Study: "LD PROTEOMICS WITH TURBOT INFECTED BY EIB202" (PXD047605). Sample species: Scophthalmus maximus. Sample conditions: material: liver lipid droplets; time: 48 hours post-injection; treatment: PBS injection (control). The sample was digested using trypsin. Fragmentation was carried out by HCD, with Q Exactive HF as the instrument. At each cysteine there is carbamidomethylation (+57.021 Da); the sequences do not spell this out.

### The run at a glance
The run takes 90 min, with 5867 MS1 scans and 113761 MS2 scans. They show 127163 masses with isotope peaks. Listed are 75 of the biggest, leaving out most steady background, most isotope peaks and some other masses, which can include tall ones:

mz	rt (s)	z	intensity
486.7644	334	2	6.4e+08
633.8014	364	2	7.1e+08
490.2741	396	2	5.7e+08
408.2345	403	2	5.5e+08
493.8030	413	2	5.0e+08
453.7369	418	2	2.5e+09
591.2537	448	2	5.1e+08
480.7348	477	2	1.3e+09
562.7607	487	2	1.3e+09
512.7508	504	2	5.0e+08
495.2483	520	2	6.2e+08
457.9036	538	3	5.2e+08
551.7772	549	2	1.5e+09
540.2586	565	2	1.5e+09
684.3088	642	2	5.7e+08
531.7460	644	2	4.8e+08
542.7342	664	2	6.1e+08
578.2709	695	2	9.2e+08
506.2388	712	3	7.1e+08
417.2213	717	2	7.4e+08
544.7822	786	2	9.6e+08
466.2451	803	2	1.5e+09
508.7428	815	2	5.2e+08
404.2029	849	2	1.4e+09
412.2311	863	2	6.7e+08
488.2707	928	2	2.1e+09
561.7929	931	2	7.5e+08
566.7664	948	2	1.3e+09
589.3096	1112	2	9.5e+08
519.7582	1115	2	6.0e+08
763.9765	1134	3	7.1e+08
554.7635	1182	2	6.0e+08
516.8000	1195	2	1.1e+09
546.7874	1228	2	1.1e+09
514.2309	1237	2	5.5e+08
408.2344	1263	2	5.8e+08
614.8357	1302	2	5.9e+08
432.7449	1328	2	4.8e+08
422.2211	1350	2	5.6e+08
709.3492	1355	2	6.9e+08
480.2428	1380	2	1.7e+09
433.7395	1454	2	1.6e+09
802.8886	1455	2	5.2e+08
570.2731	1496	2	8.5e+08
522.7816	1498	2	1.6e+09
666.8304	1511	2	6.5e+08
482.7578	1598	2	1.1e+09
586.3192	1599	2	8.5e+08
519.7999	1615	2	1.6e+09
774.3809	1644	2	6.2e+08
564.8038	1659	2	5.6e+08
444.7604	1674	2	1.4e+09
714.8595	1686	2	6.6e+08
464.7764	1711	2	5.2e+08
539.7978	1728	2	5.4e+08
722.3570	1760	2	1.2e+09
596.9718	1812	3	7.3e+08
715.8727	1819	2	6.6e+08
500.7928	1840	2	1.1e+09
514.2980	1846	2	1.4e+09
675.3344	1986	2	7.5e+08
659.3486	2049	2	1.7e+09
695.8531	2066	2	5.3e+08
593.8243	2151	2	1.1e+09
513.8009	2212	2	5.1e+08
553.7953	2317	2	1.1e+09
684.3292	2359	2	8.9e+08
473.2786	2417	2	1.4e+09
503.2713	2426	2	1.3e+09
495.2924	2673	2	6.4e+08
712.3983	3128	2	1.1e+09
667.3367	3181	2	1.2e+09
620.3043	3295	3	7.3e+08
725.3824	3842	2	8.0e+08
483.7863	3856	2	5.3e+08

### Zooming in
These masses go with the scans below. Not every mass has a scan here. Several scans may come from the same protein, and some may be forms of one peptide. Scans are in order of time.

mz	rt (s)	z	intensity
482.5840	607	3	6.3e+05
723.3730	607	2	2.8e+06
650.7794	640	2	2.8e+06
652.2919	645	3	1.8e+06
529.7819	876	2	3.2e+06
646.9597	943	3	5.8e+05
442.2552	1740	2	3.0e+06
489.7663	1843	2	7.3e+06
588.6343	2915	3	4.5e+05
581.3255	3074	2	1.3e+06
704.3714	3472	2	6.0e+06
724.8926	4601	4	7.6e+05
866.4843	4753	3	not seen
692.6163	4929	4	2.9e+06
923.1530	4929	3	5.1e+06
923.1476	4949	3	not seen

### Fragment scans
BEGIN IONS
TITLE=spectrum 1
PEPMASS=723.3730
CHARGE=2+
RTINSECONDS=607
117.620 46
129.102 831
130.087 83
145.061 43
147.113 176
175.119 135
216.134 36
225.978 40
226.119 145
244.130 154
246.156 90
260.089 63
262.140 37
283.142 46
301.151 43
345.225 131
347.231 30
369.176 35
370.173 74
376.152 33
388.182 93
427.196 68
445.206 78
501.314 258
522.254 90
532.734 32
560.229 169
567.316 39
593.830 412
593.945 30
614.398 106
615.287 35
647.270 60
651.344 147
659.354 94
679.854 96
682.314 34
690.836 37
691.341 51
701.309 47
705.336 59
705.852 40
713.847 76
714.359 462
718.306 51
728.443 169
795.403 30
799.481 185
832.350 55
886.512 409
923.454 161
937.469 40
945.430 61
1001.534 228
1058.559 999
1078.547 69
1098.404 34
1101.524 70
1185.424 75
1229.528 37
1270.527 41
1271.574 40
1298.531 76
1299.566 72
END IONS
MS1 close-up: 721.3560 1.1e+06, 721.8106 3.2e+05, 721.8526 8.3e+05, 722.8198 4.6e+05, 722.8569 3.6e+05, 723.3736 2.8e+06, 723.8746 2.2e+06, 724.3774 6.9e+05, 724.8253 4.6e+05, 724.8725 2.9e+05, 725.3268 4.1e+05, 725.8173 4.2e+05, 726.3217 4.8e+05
Likeliest peptide: SGDKGDSANIGVVAR
Probability: 99%
Ions assigned:
| m/z | ion |
|---|---|
| 145.06 | b2 |
| 175.12 | y1 |
| 216.13 | int DK-CO |
| 244.13 | int DK |
| 246.16 | y2 |
| 260.09 | b3 |
| 301.15 | int GDK |
| 345.23 | y3 |
| 370.17 | b4-H2O |
| 388.18 | b4 |
| 427.20 | b5-H2O |
| 445.21 | b5 |
| 501.31 | y5 |
| 560.23 | b6 |
| 593.83 | y12++ |
| 614.40 | y6 |
| 647.27 | b7 |
| 651.34 | y13++ |
| 679.85 | y14++ |
| 714.36 | p-H2O++ |
| 718.31 | b8 |
| 728.44 | y7 |
| 799.48 | y8 |
| 832.35 | b9 |
| 886.51 | y9 |
| 945.43 | b10 |
| 1001.53 | y10 |
| 1058.56 | y11 |
| 1101.52 | b12 |

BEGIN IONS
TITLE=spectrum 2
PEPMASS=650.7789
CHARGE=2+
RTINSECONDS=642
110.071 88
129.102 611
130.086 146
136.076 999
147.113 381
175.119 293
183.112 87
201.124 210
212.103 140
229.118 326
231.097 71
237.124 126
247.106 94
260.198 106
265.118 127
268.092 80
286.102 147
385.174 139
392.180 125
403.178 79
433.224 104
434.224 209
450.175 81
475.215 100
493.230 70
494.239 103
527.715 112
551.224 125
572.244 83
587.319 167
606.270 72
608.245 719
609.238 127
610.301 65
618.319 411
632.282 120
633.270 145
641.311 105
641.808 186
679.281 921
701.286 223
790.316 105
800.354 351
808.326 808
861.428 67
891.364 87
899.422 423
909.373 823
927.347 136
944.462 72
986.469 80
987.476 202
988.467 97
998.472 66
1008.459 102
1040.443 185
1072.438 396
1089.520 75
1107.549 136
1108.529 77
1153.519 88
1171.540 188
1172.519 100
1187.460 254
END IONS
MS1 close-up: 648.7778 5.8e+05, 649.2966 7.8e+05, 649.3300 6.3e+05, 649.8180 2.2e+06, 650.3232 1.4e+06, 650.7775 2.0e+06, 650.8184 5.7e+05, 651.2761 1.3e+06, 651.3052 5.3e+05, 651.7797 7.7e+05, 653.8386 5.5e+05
Likeliest peptide: LDYTEAGTCDR
Probability: 99%
Ions assigned:
| m/z | ion |
|---|---|
| 136.08 | imm Y |
| 175.12 | y1 |
| 201.12 | a2 |
| 229.12 | b2 |
| 231.10 | int TE |
| 237.12 | int YT-CO |
| 247.11 | int YT-H2O |
| 265.12 | int YT |
| 392.18 | b3 |
| 450.18 | y3 |
| 475.22 | b4-H2O |
| 493.23 | b4 |
| 527.72 | y9-H2O++ |
| 551.22 | y4 |
| 608.25 | y5 |
| 679.28 | y6 |
| 790.32 | y7-H2O |
| 808.33 | y7 |
| 891.36 | y8-H2O |
| 909.37 | y8 |
| 1072.44 | y9 |
| 1187.46 | y10 |

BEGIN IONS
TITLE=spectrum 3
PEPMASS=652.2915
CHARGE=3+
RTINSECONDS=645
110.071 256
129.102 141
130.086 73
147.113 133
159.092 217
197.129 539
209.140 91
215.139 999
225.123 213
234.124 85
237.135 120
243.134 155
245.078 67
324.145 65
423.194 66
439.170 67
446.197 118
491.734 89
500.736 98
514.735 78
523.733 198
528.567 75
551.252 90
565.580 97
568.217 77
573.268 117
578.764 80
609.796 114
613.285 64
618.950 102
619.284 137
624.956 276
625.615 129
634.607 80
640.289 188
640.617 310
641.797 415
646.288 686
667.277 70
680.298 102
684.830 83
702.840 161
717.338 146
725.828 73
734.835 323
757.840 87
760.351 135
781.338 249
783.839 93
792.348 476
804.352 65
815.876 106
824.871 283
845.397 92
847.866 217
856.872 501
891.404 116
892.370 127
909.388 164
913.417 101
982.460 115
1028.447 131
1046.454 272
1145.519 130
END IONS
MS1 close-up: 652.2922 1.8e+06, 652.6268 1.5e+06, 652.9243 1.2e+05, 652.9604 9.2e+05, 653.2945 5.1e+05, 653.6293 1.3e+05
Likeliest peptide: ELEDWHVHQTEQM[+15.9949]EK
Probability: 99%
Ions assigned:
| m/z | ion |
|---|---|
| 110.07 | imm H |
| 129.10 | y1-H2O |
| 130.09 | y1-NH3 |
| 147.11 | y1 |
| 159.09 | imm W |
| 209.14 | int HV-CO |
| 215.14 | a2 |
| 225.12 | b2-H2O |
| 237.14 | int HV |
| 243.13 | b2 |
| 245.08 | int ED |
| 324.15 | int WH |
| 423.19 | y3 |
| 439.17 | int DWH |
| 446.20 | b7-H2O++ |
| 514.74 | b8-H2O++ |
| 523.73 | b8++ |
| 528.57 | y12+++ |
| 551.25 | y4 |
| 568.22 | int EDWH |
| 573.27 | y9++ |
| 578.76 | b9-H2O++ |
| 609.80 | y10-CH4SO++ |
| 641.80 | y10++ |
| 646.29 | p-H2O+++ |
| 680.30 | y5 |
| 702.84 | y11-CH4SO++ |
| 717.34 | y6-CH4SO |
| 725.83 | y11-H2O++ |
| 734.84 | y11++ |
| 757.84 | b12-H2O++ |
| 760.35 | y12-CH4SO++ |
| 781.34 | y6 |
| 783.84 | y12-NH3++ |
| 792.35 | y12++ |
| 824.87 | y13-CH4SO++ |
| 845.40 | y7-CH4SO |
| 847.87 | y13-H2O++ |
| 856.87 | y13++ |
| 891.40 | b7-H2O |
| 892.37 | y7-NH3 |
| 909.39 | y7 |
| 913.42 | y14++ |
| 982.46 | y8-CH4SO |
| 1028.45 | b8-H2O |
| 1046.45 | b8 |
| 1145.52 | y9 |

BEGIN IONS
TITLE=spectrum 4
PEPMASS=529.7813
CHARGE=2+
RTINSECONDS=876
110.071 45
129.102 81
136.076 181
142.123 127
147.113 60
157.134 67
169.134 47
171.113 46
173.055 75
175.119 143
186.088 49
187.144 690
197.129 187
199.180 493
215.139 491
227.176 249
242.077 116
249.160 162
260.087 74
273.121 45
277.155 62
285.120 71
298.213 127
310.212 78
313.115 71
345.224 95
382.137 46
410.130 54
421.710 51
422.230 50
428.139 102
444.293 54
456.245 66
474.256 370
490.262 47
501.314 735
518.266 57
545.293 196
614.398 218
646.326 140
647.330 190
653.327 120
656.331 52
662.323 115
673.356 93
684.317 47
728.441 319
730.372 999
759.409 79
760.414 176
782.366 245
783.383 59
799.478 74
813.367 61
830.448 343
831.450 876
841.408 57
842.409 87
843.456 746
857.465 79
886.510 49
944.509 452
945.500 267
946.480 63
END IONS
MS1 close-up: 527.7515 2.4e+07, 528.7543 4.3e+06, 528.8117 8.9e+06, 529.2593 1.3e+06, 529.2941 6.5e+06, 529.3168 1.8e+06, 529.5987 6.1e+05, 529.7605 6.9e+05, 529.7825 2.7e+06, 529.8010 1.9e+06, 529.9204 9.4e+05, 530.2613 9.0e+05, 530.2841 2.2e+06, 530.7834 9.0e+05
Compared with scan 1, this peptide measures about 387.18 Da lighter. Recurring here: that scan's y1, y3, y5, y6, y7, y8 and y9. Moved by the same mass: scan 1's b7 to 260.09 (b3 here).
Likeliest peptide: GDSANIGVVAR
Probability: 99%
Ions assigned:
| m/z | ion |
|---|---|
| 173.06 | b2 |
| 175.12 | y1 |
| 242.08 | b3-H2O |
| 260.09 | b3 |
| 313.12 | b4-H2O |
| 345.22 | y3 |
| 428.14 | b5-NH3 |
| 444.29 | y4 |
| 501.31 | y5 |
| 614.40 | y6 |
| 728.44 | y7 |
| 799.48 | y8 |
| 886.51 | y9 |
Likely interfering peptide: ITIGQAPTEK, 2+, precursor 529.29. Ions: y1 147.11, b2 215.14, y4 474.26, y5 545.29, y6 673.36, y7 730.37, y8 843.46, y9 944.51

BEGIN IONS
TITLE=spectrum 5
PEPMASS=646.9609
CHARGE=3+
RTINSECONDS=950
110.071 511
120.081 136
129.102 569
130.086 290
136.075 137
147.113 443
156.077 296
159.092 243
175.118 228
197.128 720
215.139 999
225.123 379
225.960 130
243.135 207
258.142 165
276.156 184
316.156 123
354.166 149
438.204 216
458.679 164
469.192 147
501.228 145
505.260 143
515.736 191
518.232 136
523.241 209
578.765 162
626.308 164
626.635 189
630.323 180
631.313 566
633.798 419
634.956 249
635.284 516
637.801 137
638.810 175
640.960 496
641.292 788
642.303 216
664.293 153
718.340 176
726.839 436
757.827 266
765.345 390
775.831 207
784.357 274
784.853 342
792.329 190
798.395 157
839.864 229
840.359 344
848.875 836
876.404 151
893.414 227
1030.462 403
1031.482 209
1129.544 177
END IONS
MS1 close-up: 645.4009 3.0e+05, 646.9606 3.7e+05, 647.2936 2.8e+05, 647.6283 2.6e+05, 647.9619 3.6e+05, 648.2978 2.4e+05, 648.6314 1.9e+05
Compared with scan 3, the neutral mass is about 15.99 Da lighter. Shared peaks include scan 3's b2 and y1. Shifted by that mass, divided by the ion's charge: that scan's y5 to 664.29, y6 to 765.35, y7 to 893.41, y9 to 1129.54, y10++ to 633.80.
Likeliest peptide: ELEDWHVHQTEQMEK
Probability: 99%
Ions assigned:
| m/z | ion |
|---|---|
| 110.07 | imm H |
| 129.10 | y1-H2O |
| 130.09 | y1-NH3 |
| 147.11 | y1 |
| 159.09 | imm W |
| 215.14 | a2 |
| 225.12 | b2-H2O |
| 243.14 | b2 |
| 258.14 | y2-H2O |
| 276.16 | y2 |
| 354.17 | b3-H2O |
| 438.20 | y7-H2O++ |
| 469.19 | b4-H2O |
| 515.74 | y8++ |
| 518.23 | y4-NH3 |
| 523.24 | y12+++ |
| 578.77 | b9-H2O++ |
| 633.80 | y10++ |
| 640.96 | p-H2O+++ |
| 641.29 | p-NH3+++ |
| 664.29 | y5 |
| 726.84 | y11++ |
| 757.83 | b12-H2O++ |
| 765.35 | y6 |
| 775.83 | y12-NH3++ |
| 784.36 | y12++ |
| 784.85 | y12++ isotope |
| 792.33 | b6-H2O |
| 839.86 | y13-H2O++ |
| 840.36 | y13-NH3++ |
| 848.88 | y13++ |
| 893.41 | y7 |
| 1030.46 | y8 |
| 1129.54 | y9 |

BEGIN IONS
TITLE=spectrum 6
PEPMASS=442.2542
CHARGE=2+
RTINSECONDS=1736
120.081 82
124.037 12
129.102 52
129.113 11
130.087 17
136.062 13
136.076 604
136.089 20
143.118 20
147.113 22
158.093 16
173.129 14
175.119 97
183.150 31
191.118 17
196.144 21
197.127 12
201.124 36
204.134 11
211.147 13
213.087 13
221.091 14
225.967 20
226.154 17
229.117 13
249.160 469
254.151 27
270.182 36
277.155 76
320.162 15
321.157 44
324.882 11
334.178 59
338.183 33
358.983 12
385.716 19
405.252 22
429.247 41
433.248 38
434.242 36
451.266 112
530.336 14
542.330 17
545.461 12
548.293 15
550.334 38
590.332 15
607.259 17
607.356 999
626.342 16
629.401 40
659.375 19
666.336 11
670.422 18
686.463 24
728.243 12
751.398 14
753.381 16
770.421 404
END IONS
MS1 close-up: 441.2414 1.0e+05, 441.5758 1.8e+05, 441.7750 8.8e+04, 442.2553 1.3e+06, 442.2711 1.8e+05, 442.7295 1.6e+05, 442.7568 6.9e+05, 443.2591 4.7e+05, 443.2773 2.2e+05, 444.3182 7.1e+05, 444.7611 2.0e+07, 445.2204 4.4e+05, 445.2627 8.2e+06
Likeliest peptide: LYGVLYR
Probability: 99%
Ions assigned:
| m/z | ion |
|---|---|
| 129.11 | imm R |
| 136.08 | imm Y |
| 158.09 | y1-NH3 |
| 175.12 | y1 |
| 221.09 | int YG |
| 249.16 | a2 |
| 270.18 | int GVL |
| 277.16 | b2 |
| 320.16 | int YGV |
| 321.16 | y2-NH3 |
| 334.18 | b3 |
| 338.18 | y2 |
| 385.72 | y6++ |
| 405.25 | a4 |
| 433.25 | b4 |
| 434.24 | y3-NH3 |
| 451.27 | y3 |
| 550.33 | y4 |
| 590.33 | y5-NH3 |
| 607.36 | y5 |
| 770.42 | y6 |

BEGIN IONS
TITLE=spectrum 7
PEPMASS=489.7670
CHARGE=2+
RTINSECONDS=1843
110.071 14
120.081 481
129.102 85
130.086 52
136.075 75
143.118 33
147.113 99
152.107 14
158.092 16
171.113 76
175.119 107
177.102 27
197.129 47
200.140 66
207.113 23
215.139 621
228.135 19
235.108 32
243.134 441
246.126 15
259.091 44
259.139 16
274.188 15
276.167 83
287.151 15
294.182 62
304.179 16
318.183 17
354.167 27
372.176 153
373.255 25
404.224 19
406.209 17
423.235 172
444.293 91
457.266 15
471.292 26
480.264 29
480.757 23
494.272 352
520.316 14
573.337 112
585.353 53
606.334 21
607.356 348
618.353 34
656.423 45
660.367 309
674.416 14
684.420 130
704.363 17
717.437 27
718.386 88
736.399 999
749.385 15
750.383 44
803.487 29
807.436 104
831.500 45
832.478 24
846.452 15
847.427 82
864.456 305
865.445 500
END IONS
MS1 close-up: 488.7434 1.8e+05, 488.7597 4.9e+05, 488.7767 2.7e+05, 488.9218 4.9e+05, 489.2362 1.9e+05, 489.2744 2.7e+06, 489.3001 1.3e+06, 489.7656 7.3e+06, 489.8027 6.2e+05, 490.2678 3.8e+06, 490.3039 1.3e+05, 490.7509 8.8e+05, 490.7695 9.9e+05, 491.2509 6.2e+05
Likeliest peptide: LEELAFTR
Probability: 99%
Ions assigned:
| m/z | ion |
|---|---|
| 120.08 | imm F |
| 158.09 | y1-NH3 |
| 175.12 | y1 |
| 215.14 | a2 |
| 243.13 | b2 |
| 259.09 | int EE |
| 259.14 | y2-NH3 |
| 276.17 | y2 |
| 304.18 | y5++ |
| 354.17 | b3-H2O |
| 372.18 | b3 |
| 406.21 | y3-NH3 |
| 423.24 | y3 |
| 480.76 | p-H2O++ |
| 494.27 | y4 |
| 607.36 | y5 |
| 718.39 | y6-H2O |
| 736.40 | y6 |
| 847.43 | y7-H2O |
| 865.45 | y7 |
Likely interfering peptide: LGFSEAVVR, 2+, precursor 489.27. Ions: b2 171.11, y2 274.19, b3 318.18, y3 373.26, y4 444.29, y5 573.34, y6 660.37, b7 704.36, y7 807.44, y8 864.46

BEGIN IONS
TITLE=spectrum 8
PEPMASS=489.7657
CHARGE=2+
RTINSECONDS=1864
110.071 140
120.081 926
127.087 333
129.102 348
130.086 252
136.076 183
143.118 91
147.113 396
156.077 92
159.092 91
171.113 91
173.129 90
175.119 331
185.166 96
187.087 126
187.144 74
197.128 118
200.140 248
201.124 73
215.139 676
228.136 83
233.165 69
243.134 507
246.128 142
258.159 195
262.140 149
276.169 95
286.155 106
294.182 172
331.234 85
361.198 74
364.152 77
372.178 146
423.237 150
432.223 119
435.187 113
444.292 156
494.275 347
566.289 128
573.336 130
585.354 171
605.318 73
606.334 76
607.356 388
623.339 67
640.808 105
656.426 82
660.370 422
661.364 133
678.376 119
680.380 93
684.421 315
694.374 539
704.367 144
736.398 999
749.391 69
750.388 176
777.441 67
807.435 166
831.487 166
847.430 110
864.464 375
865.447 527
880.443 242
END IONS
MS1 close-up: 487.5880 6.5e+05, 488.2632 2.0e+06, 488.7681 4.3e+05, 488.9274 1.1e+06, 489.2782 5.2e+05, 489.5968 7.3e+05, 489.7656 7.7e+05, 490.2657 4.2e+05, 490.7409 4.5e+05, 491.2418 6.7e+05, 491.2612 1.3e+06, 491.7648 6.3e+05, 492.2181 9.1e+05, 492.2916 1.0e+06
Same precursor as scan 7 and at about the same time. Shared peaks include that scan's b3, y1, y2, y3, y4, y5, y6 and y7.
Likeliest peptide: LEELAFTR
Probability: 99%
Ions assigned:
| m/z | ion |
|---|---|
| 120.08 | imm F |
| 175.12 | y1 |
| 215.14 | a2 |
| 243.13 | b2 |
| 258.16 | y2-H2O |
| 276.17 | y2 |
| 372.18 | b3 |
| 423.24 | y3 |
| 494.28 | y4 |
| 607.36 | y5 |
| 736.40 | y6 |
| 847.43 | y7-H2O |
| 865.45 | y7 |
Likely interfering peptide: LGFSEAVVR, 2+, precursor 489.27. Ions: b2 171.11, y4 444.29, y5 573.34, y6 660.37, b7 704.37, y7 807.44, y8 864.46

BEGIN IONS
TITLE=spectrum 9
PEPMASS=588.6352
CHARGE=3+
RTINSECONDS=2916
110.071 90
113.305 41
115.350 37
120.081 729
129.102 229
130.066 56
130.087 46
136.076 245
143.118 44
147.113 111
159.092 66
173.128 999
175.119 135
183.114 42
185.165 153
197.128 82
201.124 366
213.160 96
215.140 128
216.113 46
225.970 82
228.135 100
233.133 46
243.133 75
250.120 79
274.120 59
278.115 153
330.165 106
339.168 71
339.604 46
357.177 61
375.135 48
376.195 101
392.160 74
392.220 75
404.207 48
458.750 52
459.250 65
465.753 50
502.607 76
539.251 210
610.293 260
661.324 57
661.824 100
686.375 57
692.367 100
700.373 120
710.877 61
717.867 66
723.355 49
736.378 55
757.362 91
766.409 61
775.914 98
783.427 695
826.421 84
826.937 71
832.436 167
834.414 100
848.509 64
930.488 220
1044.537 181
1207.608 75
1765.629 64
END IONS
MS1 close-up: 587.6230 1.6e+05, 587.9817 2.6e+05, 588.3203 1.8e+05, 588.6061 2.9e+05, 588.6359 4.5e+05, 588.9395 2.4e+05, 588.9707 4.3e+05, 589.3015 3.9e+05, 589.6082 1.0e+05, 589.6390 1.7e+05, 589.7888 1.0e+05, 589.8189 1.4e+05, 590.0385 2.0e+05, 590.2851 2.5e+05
Likeliest peptide: SIEINYNFPVQHFR
Probability: 99%
Ions assigned:
| m/z | ion |
|---|---|
| 110.07 | imm H |
| 120.08 | imm F |
| 136.08 | imm Y |
| 173.13 | a2 |
| 175.12 | y1 |
| 183.11 | b2-H2O |
| 197.13 | int PV |
| 201.12 | b2 |
| 215.14 | int IE-CO |
| 228.14 | int IN |
| 243.13 | int IE |
| 250.12 | int NY-CO |
| 278.12 | int NY |
| 330.17 | b3 |
| 339.17 | int EIN-H2O |
| 357.18 | int EIN |
| 392.16 | int NYN |
| 392.22 | y6++ |
| 459.25 | y3 |
| 465.75 | y7++ |
| 661.32 | y10++ |
| 686.38 | y5 |
| 717.87 | y11++ |
| 766.41 | y6-NH3 |
| 783.43 | y6 |
| 834.41 | b7 |
| 930.49 | y7 |
| 1044.54 | y8 |
| 1207.61 | y9 |

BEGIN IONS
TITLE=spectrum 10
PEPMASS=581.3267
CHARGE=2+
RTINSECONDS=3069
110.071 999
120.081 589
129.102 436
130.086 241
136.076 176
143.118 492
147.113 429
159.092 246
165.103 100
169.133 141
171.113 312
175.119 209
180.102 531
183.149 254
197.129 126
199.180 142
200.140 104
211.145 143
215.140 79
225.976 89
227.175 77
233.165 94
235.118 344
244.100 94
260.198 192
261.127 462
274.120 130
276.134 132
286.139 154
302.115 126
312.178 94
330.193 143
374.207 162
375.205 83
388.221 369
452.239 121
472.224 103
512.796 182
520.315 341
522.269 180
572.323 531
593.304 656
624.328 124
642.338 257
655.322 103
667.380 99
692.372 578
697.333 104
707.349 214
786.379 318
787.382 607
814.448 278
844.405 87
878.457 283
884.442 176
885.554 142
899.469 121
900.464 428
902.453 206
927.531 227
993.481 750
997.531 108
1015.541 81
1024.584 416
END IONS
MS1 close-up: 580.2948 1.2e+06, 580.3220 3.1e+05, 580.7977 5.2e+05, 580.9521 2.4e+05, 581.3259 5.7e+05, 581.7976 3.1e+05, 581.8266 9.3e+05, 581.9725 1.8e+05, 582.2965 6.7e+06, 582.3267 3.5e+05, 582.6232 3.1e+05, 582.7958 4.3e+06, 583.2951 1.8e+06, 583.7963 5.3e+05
Likeliest peptide: HPLFFPYLK
Probability: 99%
Ions assigned:
| m/z | ion |
|---|---|
| 110.07 | imm H |
| 120.08 | imm F |
| 129.10 | y1-H2O |
| 130.09 | y1-NH3 |
| 136.08 | imm Y |
| 147.11 | y1 |
| 235.12 | b2 |
| 260.20 | y2 |
| 330.19 | b3-H2O |
| 374.21 | int PYL |
| 512.80 | y8++ |
| 520.32 | y4 |
| 572.32 | p-H2O++ |
| 624.33 | b5-H2O |
| 642.34 | b5 |
| 667.38 | y5 |
| 814.45 | y6 |
| 884.44 | b7-H2O |
| 902.45 | b7 |
| 927.53 | y7 |
| 997.53 | b8-H2O |
| 1015.54 | b8 |
| 1024.58 | y8 |
Likely interfering peptide: AVDWVAFAER, 2+, precursor 582.30. Ions: b2 171.11, y1 175.12, b3 286.14, y4 522.27, y5 593.30, y6 692.37, y8 993.48

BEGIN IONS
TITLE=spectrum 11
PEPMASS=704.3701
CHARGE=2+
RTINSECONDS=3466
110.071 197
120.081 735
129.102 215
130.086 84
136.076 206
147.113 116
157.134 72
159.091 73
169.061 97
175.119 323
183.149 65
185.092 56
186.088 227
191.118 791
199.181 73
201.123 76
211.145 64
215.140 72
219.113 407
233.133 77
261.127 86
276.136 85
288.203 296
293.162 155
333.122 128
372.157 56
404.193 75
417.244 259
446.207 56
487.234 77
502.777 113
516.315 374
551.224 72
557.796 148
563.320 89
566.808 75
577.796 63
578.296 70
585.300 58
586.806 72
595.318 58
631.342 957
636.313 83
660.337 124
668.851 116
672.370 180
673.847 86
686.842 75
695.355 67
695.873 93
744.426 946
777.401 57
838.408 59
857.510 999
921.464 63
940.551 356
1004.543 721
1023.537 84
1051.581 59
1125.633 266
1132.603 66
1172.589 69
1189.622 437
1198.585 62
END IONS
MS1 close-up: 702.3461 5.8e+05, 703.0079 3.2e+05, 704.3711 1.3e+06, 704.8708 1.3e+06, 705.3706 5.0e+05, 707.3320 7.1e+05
Likeliest peptide: AFGQM[+15.9949]LLDVELR
Probability: 99%
Ions assigned:
| m/z | ion |
|---|---|
| 120.08 | imm F |
| 175.12 | y1 |
| 186.09 | int GQ |
| 191.12 | a2 |
| 219.11 | b2 |
| 233.13 | int M[+15.9949]L-CO |
| 261.13 | int M[+15.9949]L |
| 276.14 | b3 |
| 288.20 | y2 |
| 333.12 | int GQM[+15.9949] |
| 404.19 | b4 |
| 417.24 | y3 |
| 446.21 | int GQM[+15.9949]L |
| 487.23 | b5-CH4SO |
| 502.78 | y8++ |
| 516.32 | y4 |
| 551.22 | b5 |
| 557.80 | y9-H2O++ |
| 563.32 | y10-CH4SO++ |
| 566.81 | y9++ |
| 586.81 | y10-NH3++ |
| 595.32 | y10++ |
| 631.34 | y5 |
| 660.34 | y11-NH3++ |
| 668.85 | y11++ |
| 672.37 | p-CH4SO++ |
| 744.43 | y6 |
| 777.40 | b7 |
| 857.51 | y7 |
| 940.55 | y8-CH4SO |
| 1004.54 | y8 |
| 1125.63 | y10-CH4SO |
| 1132.60 | y9 |
| 1172.59 | y10-NH3 |
| 1189.62 | y10 |

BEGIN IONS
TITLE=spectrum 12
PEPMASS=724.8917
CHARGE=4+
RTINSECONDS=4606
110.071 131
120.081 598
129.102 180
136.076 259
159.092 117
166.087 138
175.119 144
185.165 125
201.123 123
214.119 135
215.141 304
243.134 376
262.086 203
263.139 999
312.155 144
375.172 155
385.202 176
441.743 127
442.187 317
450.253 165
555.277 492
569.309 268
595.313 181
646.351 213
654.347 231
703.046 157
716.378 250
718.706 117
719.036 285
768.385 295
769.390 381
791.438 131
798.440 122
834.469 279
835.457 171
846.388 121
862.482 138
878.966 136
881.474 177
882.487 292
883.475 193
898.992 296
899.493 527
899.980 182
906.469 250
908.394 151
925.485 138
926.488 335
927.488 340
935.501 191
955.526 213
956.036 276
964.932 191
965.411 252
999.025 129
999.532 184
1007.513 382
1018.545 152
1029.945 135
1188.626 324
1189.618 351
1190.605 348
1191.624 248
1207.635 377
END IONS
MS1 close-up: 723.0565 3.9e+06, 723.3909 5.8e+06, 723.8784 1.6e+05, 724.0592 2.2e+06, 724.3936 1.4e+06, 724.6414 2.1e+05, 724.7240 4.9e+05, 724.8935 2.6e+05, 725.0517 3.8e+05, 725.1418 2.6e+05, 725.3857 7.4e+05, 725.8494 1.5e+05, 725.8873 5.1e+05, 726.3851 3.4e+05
Likeliest peptide: KHLTTSVVEEFFSHLIQPGVADAITR as its M+1 isotope
Probability: 40%
Alternative assignments: none of these [60%]
Ions assigned:
| m/z | ion |
|---|---|
| 110.07 | imm H |
| 120.08 | imm F |
| 175.12 | y1 |
| 450.25 | y9++ |
| 646.35 | y6 |
| 881.47 | y9-H2O |
| 899.49 | y9 |
| 926.49 | b16-NH3++ |
| 999.03 | b17++ |
| 999.53 | b17++ isotope |

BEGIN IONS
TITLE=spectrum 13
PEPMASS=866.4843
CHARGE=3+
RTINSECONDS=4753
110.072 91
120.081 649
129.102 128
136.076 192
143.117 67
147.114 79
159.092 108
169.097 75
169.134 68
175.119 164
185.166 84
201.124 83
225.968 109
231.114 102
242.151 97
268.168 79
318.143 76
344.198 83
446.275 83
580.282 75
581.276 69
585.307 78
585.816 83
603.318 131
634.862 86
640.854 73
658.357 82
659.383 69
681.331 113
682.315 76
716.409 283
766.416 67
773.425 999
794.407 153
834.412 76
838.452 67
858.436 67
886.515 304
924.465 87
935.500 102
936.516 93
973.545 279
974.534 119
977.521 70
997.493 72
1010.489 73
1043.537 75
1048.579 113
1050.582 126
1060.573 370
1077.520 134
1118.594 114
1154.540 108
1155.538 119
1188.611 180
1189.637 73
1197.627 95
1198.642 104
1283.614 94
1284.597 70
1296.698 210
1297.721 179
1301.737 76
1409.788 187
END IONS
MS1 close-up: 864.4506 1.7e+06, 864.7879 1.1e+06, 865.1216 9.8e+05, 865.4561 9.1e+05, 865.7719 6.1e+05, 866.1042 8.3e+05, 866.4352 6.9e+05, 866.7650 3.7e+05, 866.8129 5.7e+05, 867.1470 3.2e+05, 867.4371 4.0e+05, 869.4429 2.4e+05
Likeliest peptide: FTLPGIHGLNFVLQSSLGGGGVASLR
Probability: 90%
Ions assigned:
| m/z | ion |
|---|---|
| 110.07 | imm H |
| 120.08 | imm F |
| 175.12 | y1 |
| 201.12 | int SL |
| 231.11 | b2-H2O |
| 242.15 | int LQ |
| 268.17 | int LPG |
| 344.20 | b3-H2O |
| 446.28 | y4 |
| 585.82 | y13-H2O++ |
| 659.38 | y7 |
| 716.41 | y8 |
| 766.42 | b7 |
| 773.43 | y9 |
| 886.52 | y10 |
| 936.52 | b9 |
| 973.55 | y11 |
| 1043.54 | y12-NH3 |
| 1050.58 | b10 |
| 1060.57 | y12 |
| 1118.59 | y23++ |
| 1188.61 | y13 |
| 1197.63 | b11 |
| 1296.70 | b12 |
| 1301.74 | y14 |
| 1409.79 | b13 |

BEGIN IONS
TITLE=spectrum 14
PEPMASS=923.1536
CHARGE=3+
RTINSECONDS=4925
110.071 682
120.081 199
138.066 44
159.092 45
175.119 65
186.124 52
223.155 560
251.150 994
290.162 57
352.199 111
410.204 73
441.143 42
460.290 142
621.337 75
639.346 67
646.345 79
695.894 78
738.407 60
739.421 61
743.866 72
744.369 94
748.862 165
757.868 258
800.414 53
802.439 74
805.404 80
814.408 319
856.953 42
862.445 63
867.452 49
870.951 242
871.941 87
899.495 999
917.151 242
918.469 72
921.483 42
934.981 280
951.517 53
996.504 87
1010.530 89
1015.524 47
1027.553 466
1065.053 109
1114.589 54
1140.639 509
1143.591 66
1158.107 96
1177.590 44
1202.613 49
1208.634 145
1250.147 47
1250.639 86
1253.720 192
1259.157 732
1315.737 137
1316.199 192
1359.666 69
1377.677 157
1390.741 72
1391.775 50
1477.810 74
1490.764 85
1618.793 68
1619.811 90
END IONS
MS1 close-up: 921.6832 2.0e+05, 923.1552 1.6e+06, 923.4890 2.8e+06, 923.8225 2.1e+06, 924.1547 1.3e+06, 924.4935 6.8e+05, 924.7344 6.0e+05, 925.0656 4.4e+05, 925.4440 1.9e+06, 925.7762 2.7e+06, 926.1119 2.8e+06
Likeliest peptide: HLTTSVVEEFFSHLIQPGVADAITR
Probability: 99%
Ions assigned:
| m/z | ion |
|---|---|
| 110.07 | imm H |
| 120.08 | imm F |
| 175.12 | y1 |
| 186.12 | y3-H2O++ |
| 223.16 | a2 |
| 251.15 | b2 |
| 352.20 | b3 |
| 460.29 | y4 |
| 621.34 | b6-H2O |
| 639.35 | b6 |
| 646.35 | y6 |
| 695.89 | y13++ |
| 738.41 | b7 |
| 739.42 | y14++ |
| 748.86 | b13-H2O++ |
| 757.87 | b13++ |
| 802.44 | y8 |
| 805.40 | b14-H2O++ |
| 814.41 | b14++ |
| 867.45 | b8 |
| 870.95 | b15++ |
| 899.50 | y9 |
| 917.15 | p-H2O+++ |
| 934.98 | b16++ |
| 996.50 | b9 |
| 1010.53 | y10-NH3 |
| 1015.52 | y18++ |
| 1027.55 | y10 |
| 1065.05 | y19++ |
| 1114.59 | y20++ |
| 1140.64 | y11 |
| 1158.11 | y21++ |
| 1208.63 | y22++ |
| 1250.15 | y23-H2O++ |
| 1250.64 | y23-NH3++ |
| 1253.72 | y12 |
| 1259.16 | y23++ |
| 1359.67 | b12-H2O |
| 1377.68 | b12 |
| 1477.81 | y14 |

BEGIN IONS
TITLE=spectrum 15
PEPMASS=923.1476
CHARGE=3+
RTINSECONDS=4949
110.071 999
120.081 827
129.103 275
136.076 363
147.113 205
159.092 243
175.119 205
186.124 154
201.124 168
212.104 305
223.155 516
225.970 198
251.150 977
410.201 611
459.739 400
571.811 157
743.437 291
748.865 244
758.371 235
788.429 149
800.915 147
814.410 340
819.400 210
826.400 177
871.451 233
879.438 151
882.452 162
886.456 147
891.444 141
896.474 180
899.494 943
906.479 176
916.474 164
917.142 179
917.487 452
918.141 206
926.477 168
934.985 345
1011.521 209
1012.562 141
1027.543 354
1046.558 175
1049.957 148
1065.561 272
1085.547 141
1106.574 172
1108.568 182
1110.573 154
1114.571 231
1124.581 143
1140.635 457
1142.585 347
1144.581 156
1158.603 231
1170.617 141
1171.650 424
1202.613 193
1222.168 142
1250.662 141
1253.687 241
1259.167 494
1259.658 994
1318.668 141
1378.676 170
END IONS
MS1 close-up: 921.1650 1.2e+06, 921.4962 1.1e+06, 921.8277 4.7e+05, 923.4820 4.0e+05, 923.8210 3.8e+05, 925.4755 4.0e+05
The same precursor as scan 14 and at about the same time. Recurring here: scan 14's b2, b14++, b16++, y1, y9, y10, y11 and y23++.
Likeliest peptide: HLTTSVVEEFFSHLIQPGVADAITR
Probability: 90%
Ions assigned:
| m/z | ion |
|---|---|
| 110.07 | imm H |
| 120.08 | imm F |
| 175.12 | y1 |
| 186.12 | y3-H2O++ |
| 223.16 | a2 |
| 251.15 | b2 |
| 748.87 | b13-H2O++ |
| 814.41 | b14++ |
| 899.49 | y9 |
| 917.14 | p-H2O+++ |
| 917.49 | p-NH3+++ |
| 926.48 | b16-NH3++ |
| 934.99 | b16++ |
| 1027.54 | y10 |
| 1140.64 | y11 |
| 1259.17 | y23++ |
| 1259.66 | y23++ isotope |

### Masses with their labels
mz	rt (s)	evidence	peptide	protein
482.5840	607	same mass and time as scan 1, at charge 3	SGDKGDSANIGVVAR	DUF1446 domain containing protein (A0A2U9B082)
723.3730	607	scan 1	SGDKGDSANIGVVAR	DUF1446 domain containing protein (A0A2U9B082)
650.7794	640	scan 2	LDYTEAGTCDR	Cell cycle control protein (A0A2U9CCG1)
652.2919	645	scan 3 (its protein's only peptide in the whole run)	ELEDWHVHQTEQM[+15.9949]EK	cltb (rests on one peptide)
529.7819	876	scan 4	GDSANIGVVAR	DUF1446 domain containing protein (A0A2U9B082)
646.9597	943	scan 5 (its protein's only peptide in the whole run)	ELEDWHVHQTEQMEK	cltb (rests on one peptide)
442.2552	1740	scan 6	LYGVLYR	Cell cycle control protein (A0A2U9CCG1)
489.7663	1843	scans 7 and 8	LEELAFTR	DUF1446 domain containing protein (A0A2U9B082)
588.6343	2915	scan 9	SIEINYNFPVQHFR	Cell cycle control protein (A0A2U9CCG1)
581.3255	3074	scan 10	HPLFFPYLK	DUF1446 domain containing protein (A0A2U9B082)
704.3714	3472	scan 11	AFGQM[+15.9949]LLDVELR	DUF1446 domain containing protein (A0A2U9B082)
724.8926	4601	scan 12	KHLTTSVVEEFFSHLIQPGVADAITR as its M+1 isotope (only a guess)	DUF1446 domain containing protein (A0A2U9B082), if the peptide is right
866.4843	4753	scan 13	FTLPGIHGLNFVLQSSLGGGGVASLR	DUF1446 domain containing protein (A0A2U9B082)
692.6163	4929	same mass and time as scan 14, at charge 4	HLTTSVVEEFFSHLIQPGVADAITR	DUF1446 domain containing protein (A0A2U9B082)
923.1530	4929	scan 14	HLTTSVVEEFFSHLIQPGVADAITR	DUF1446 domain containing protein (A0A2U9B082)
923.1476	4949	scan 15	HLTTSVVEEFFSHLIQPGVADAITR	DUF1446 domain containing protein (A0A2U9B082)

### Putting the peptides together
- Scans 1, 4, 7, 8, 10, 11, 13, 14 and 15: 7 peptides of DUF1446 domain containing protein (SMAX5B_004418, A0A2U9B082). These scans cover residues 550-581, 583-633 and 640-651 of its 761 residues. Scan 12 may belong here too.
- Scans 2, 6 and 9: 3 peptides of Cell cycle control protein (SMAX5B_018365, A0A2U9CCG1). These scans cover residues 67-77, 265-271 and 286-299 of its 353 residues.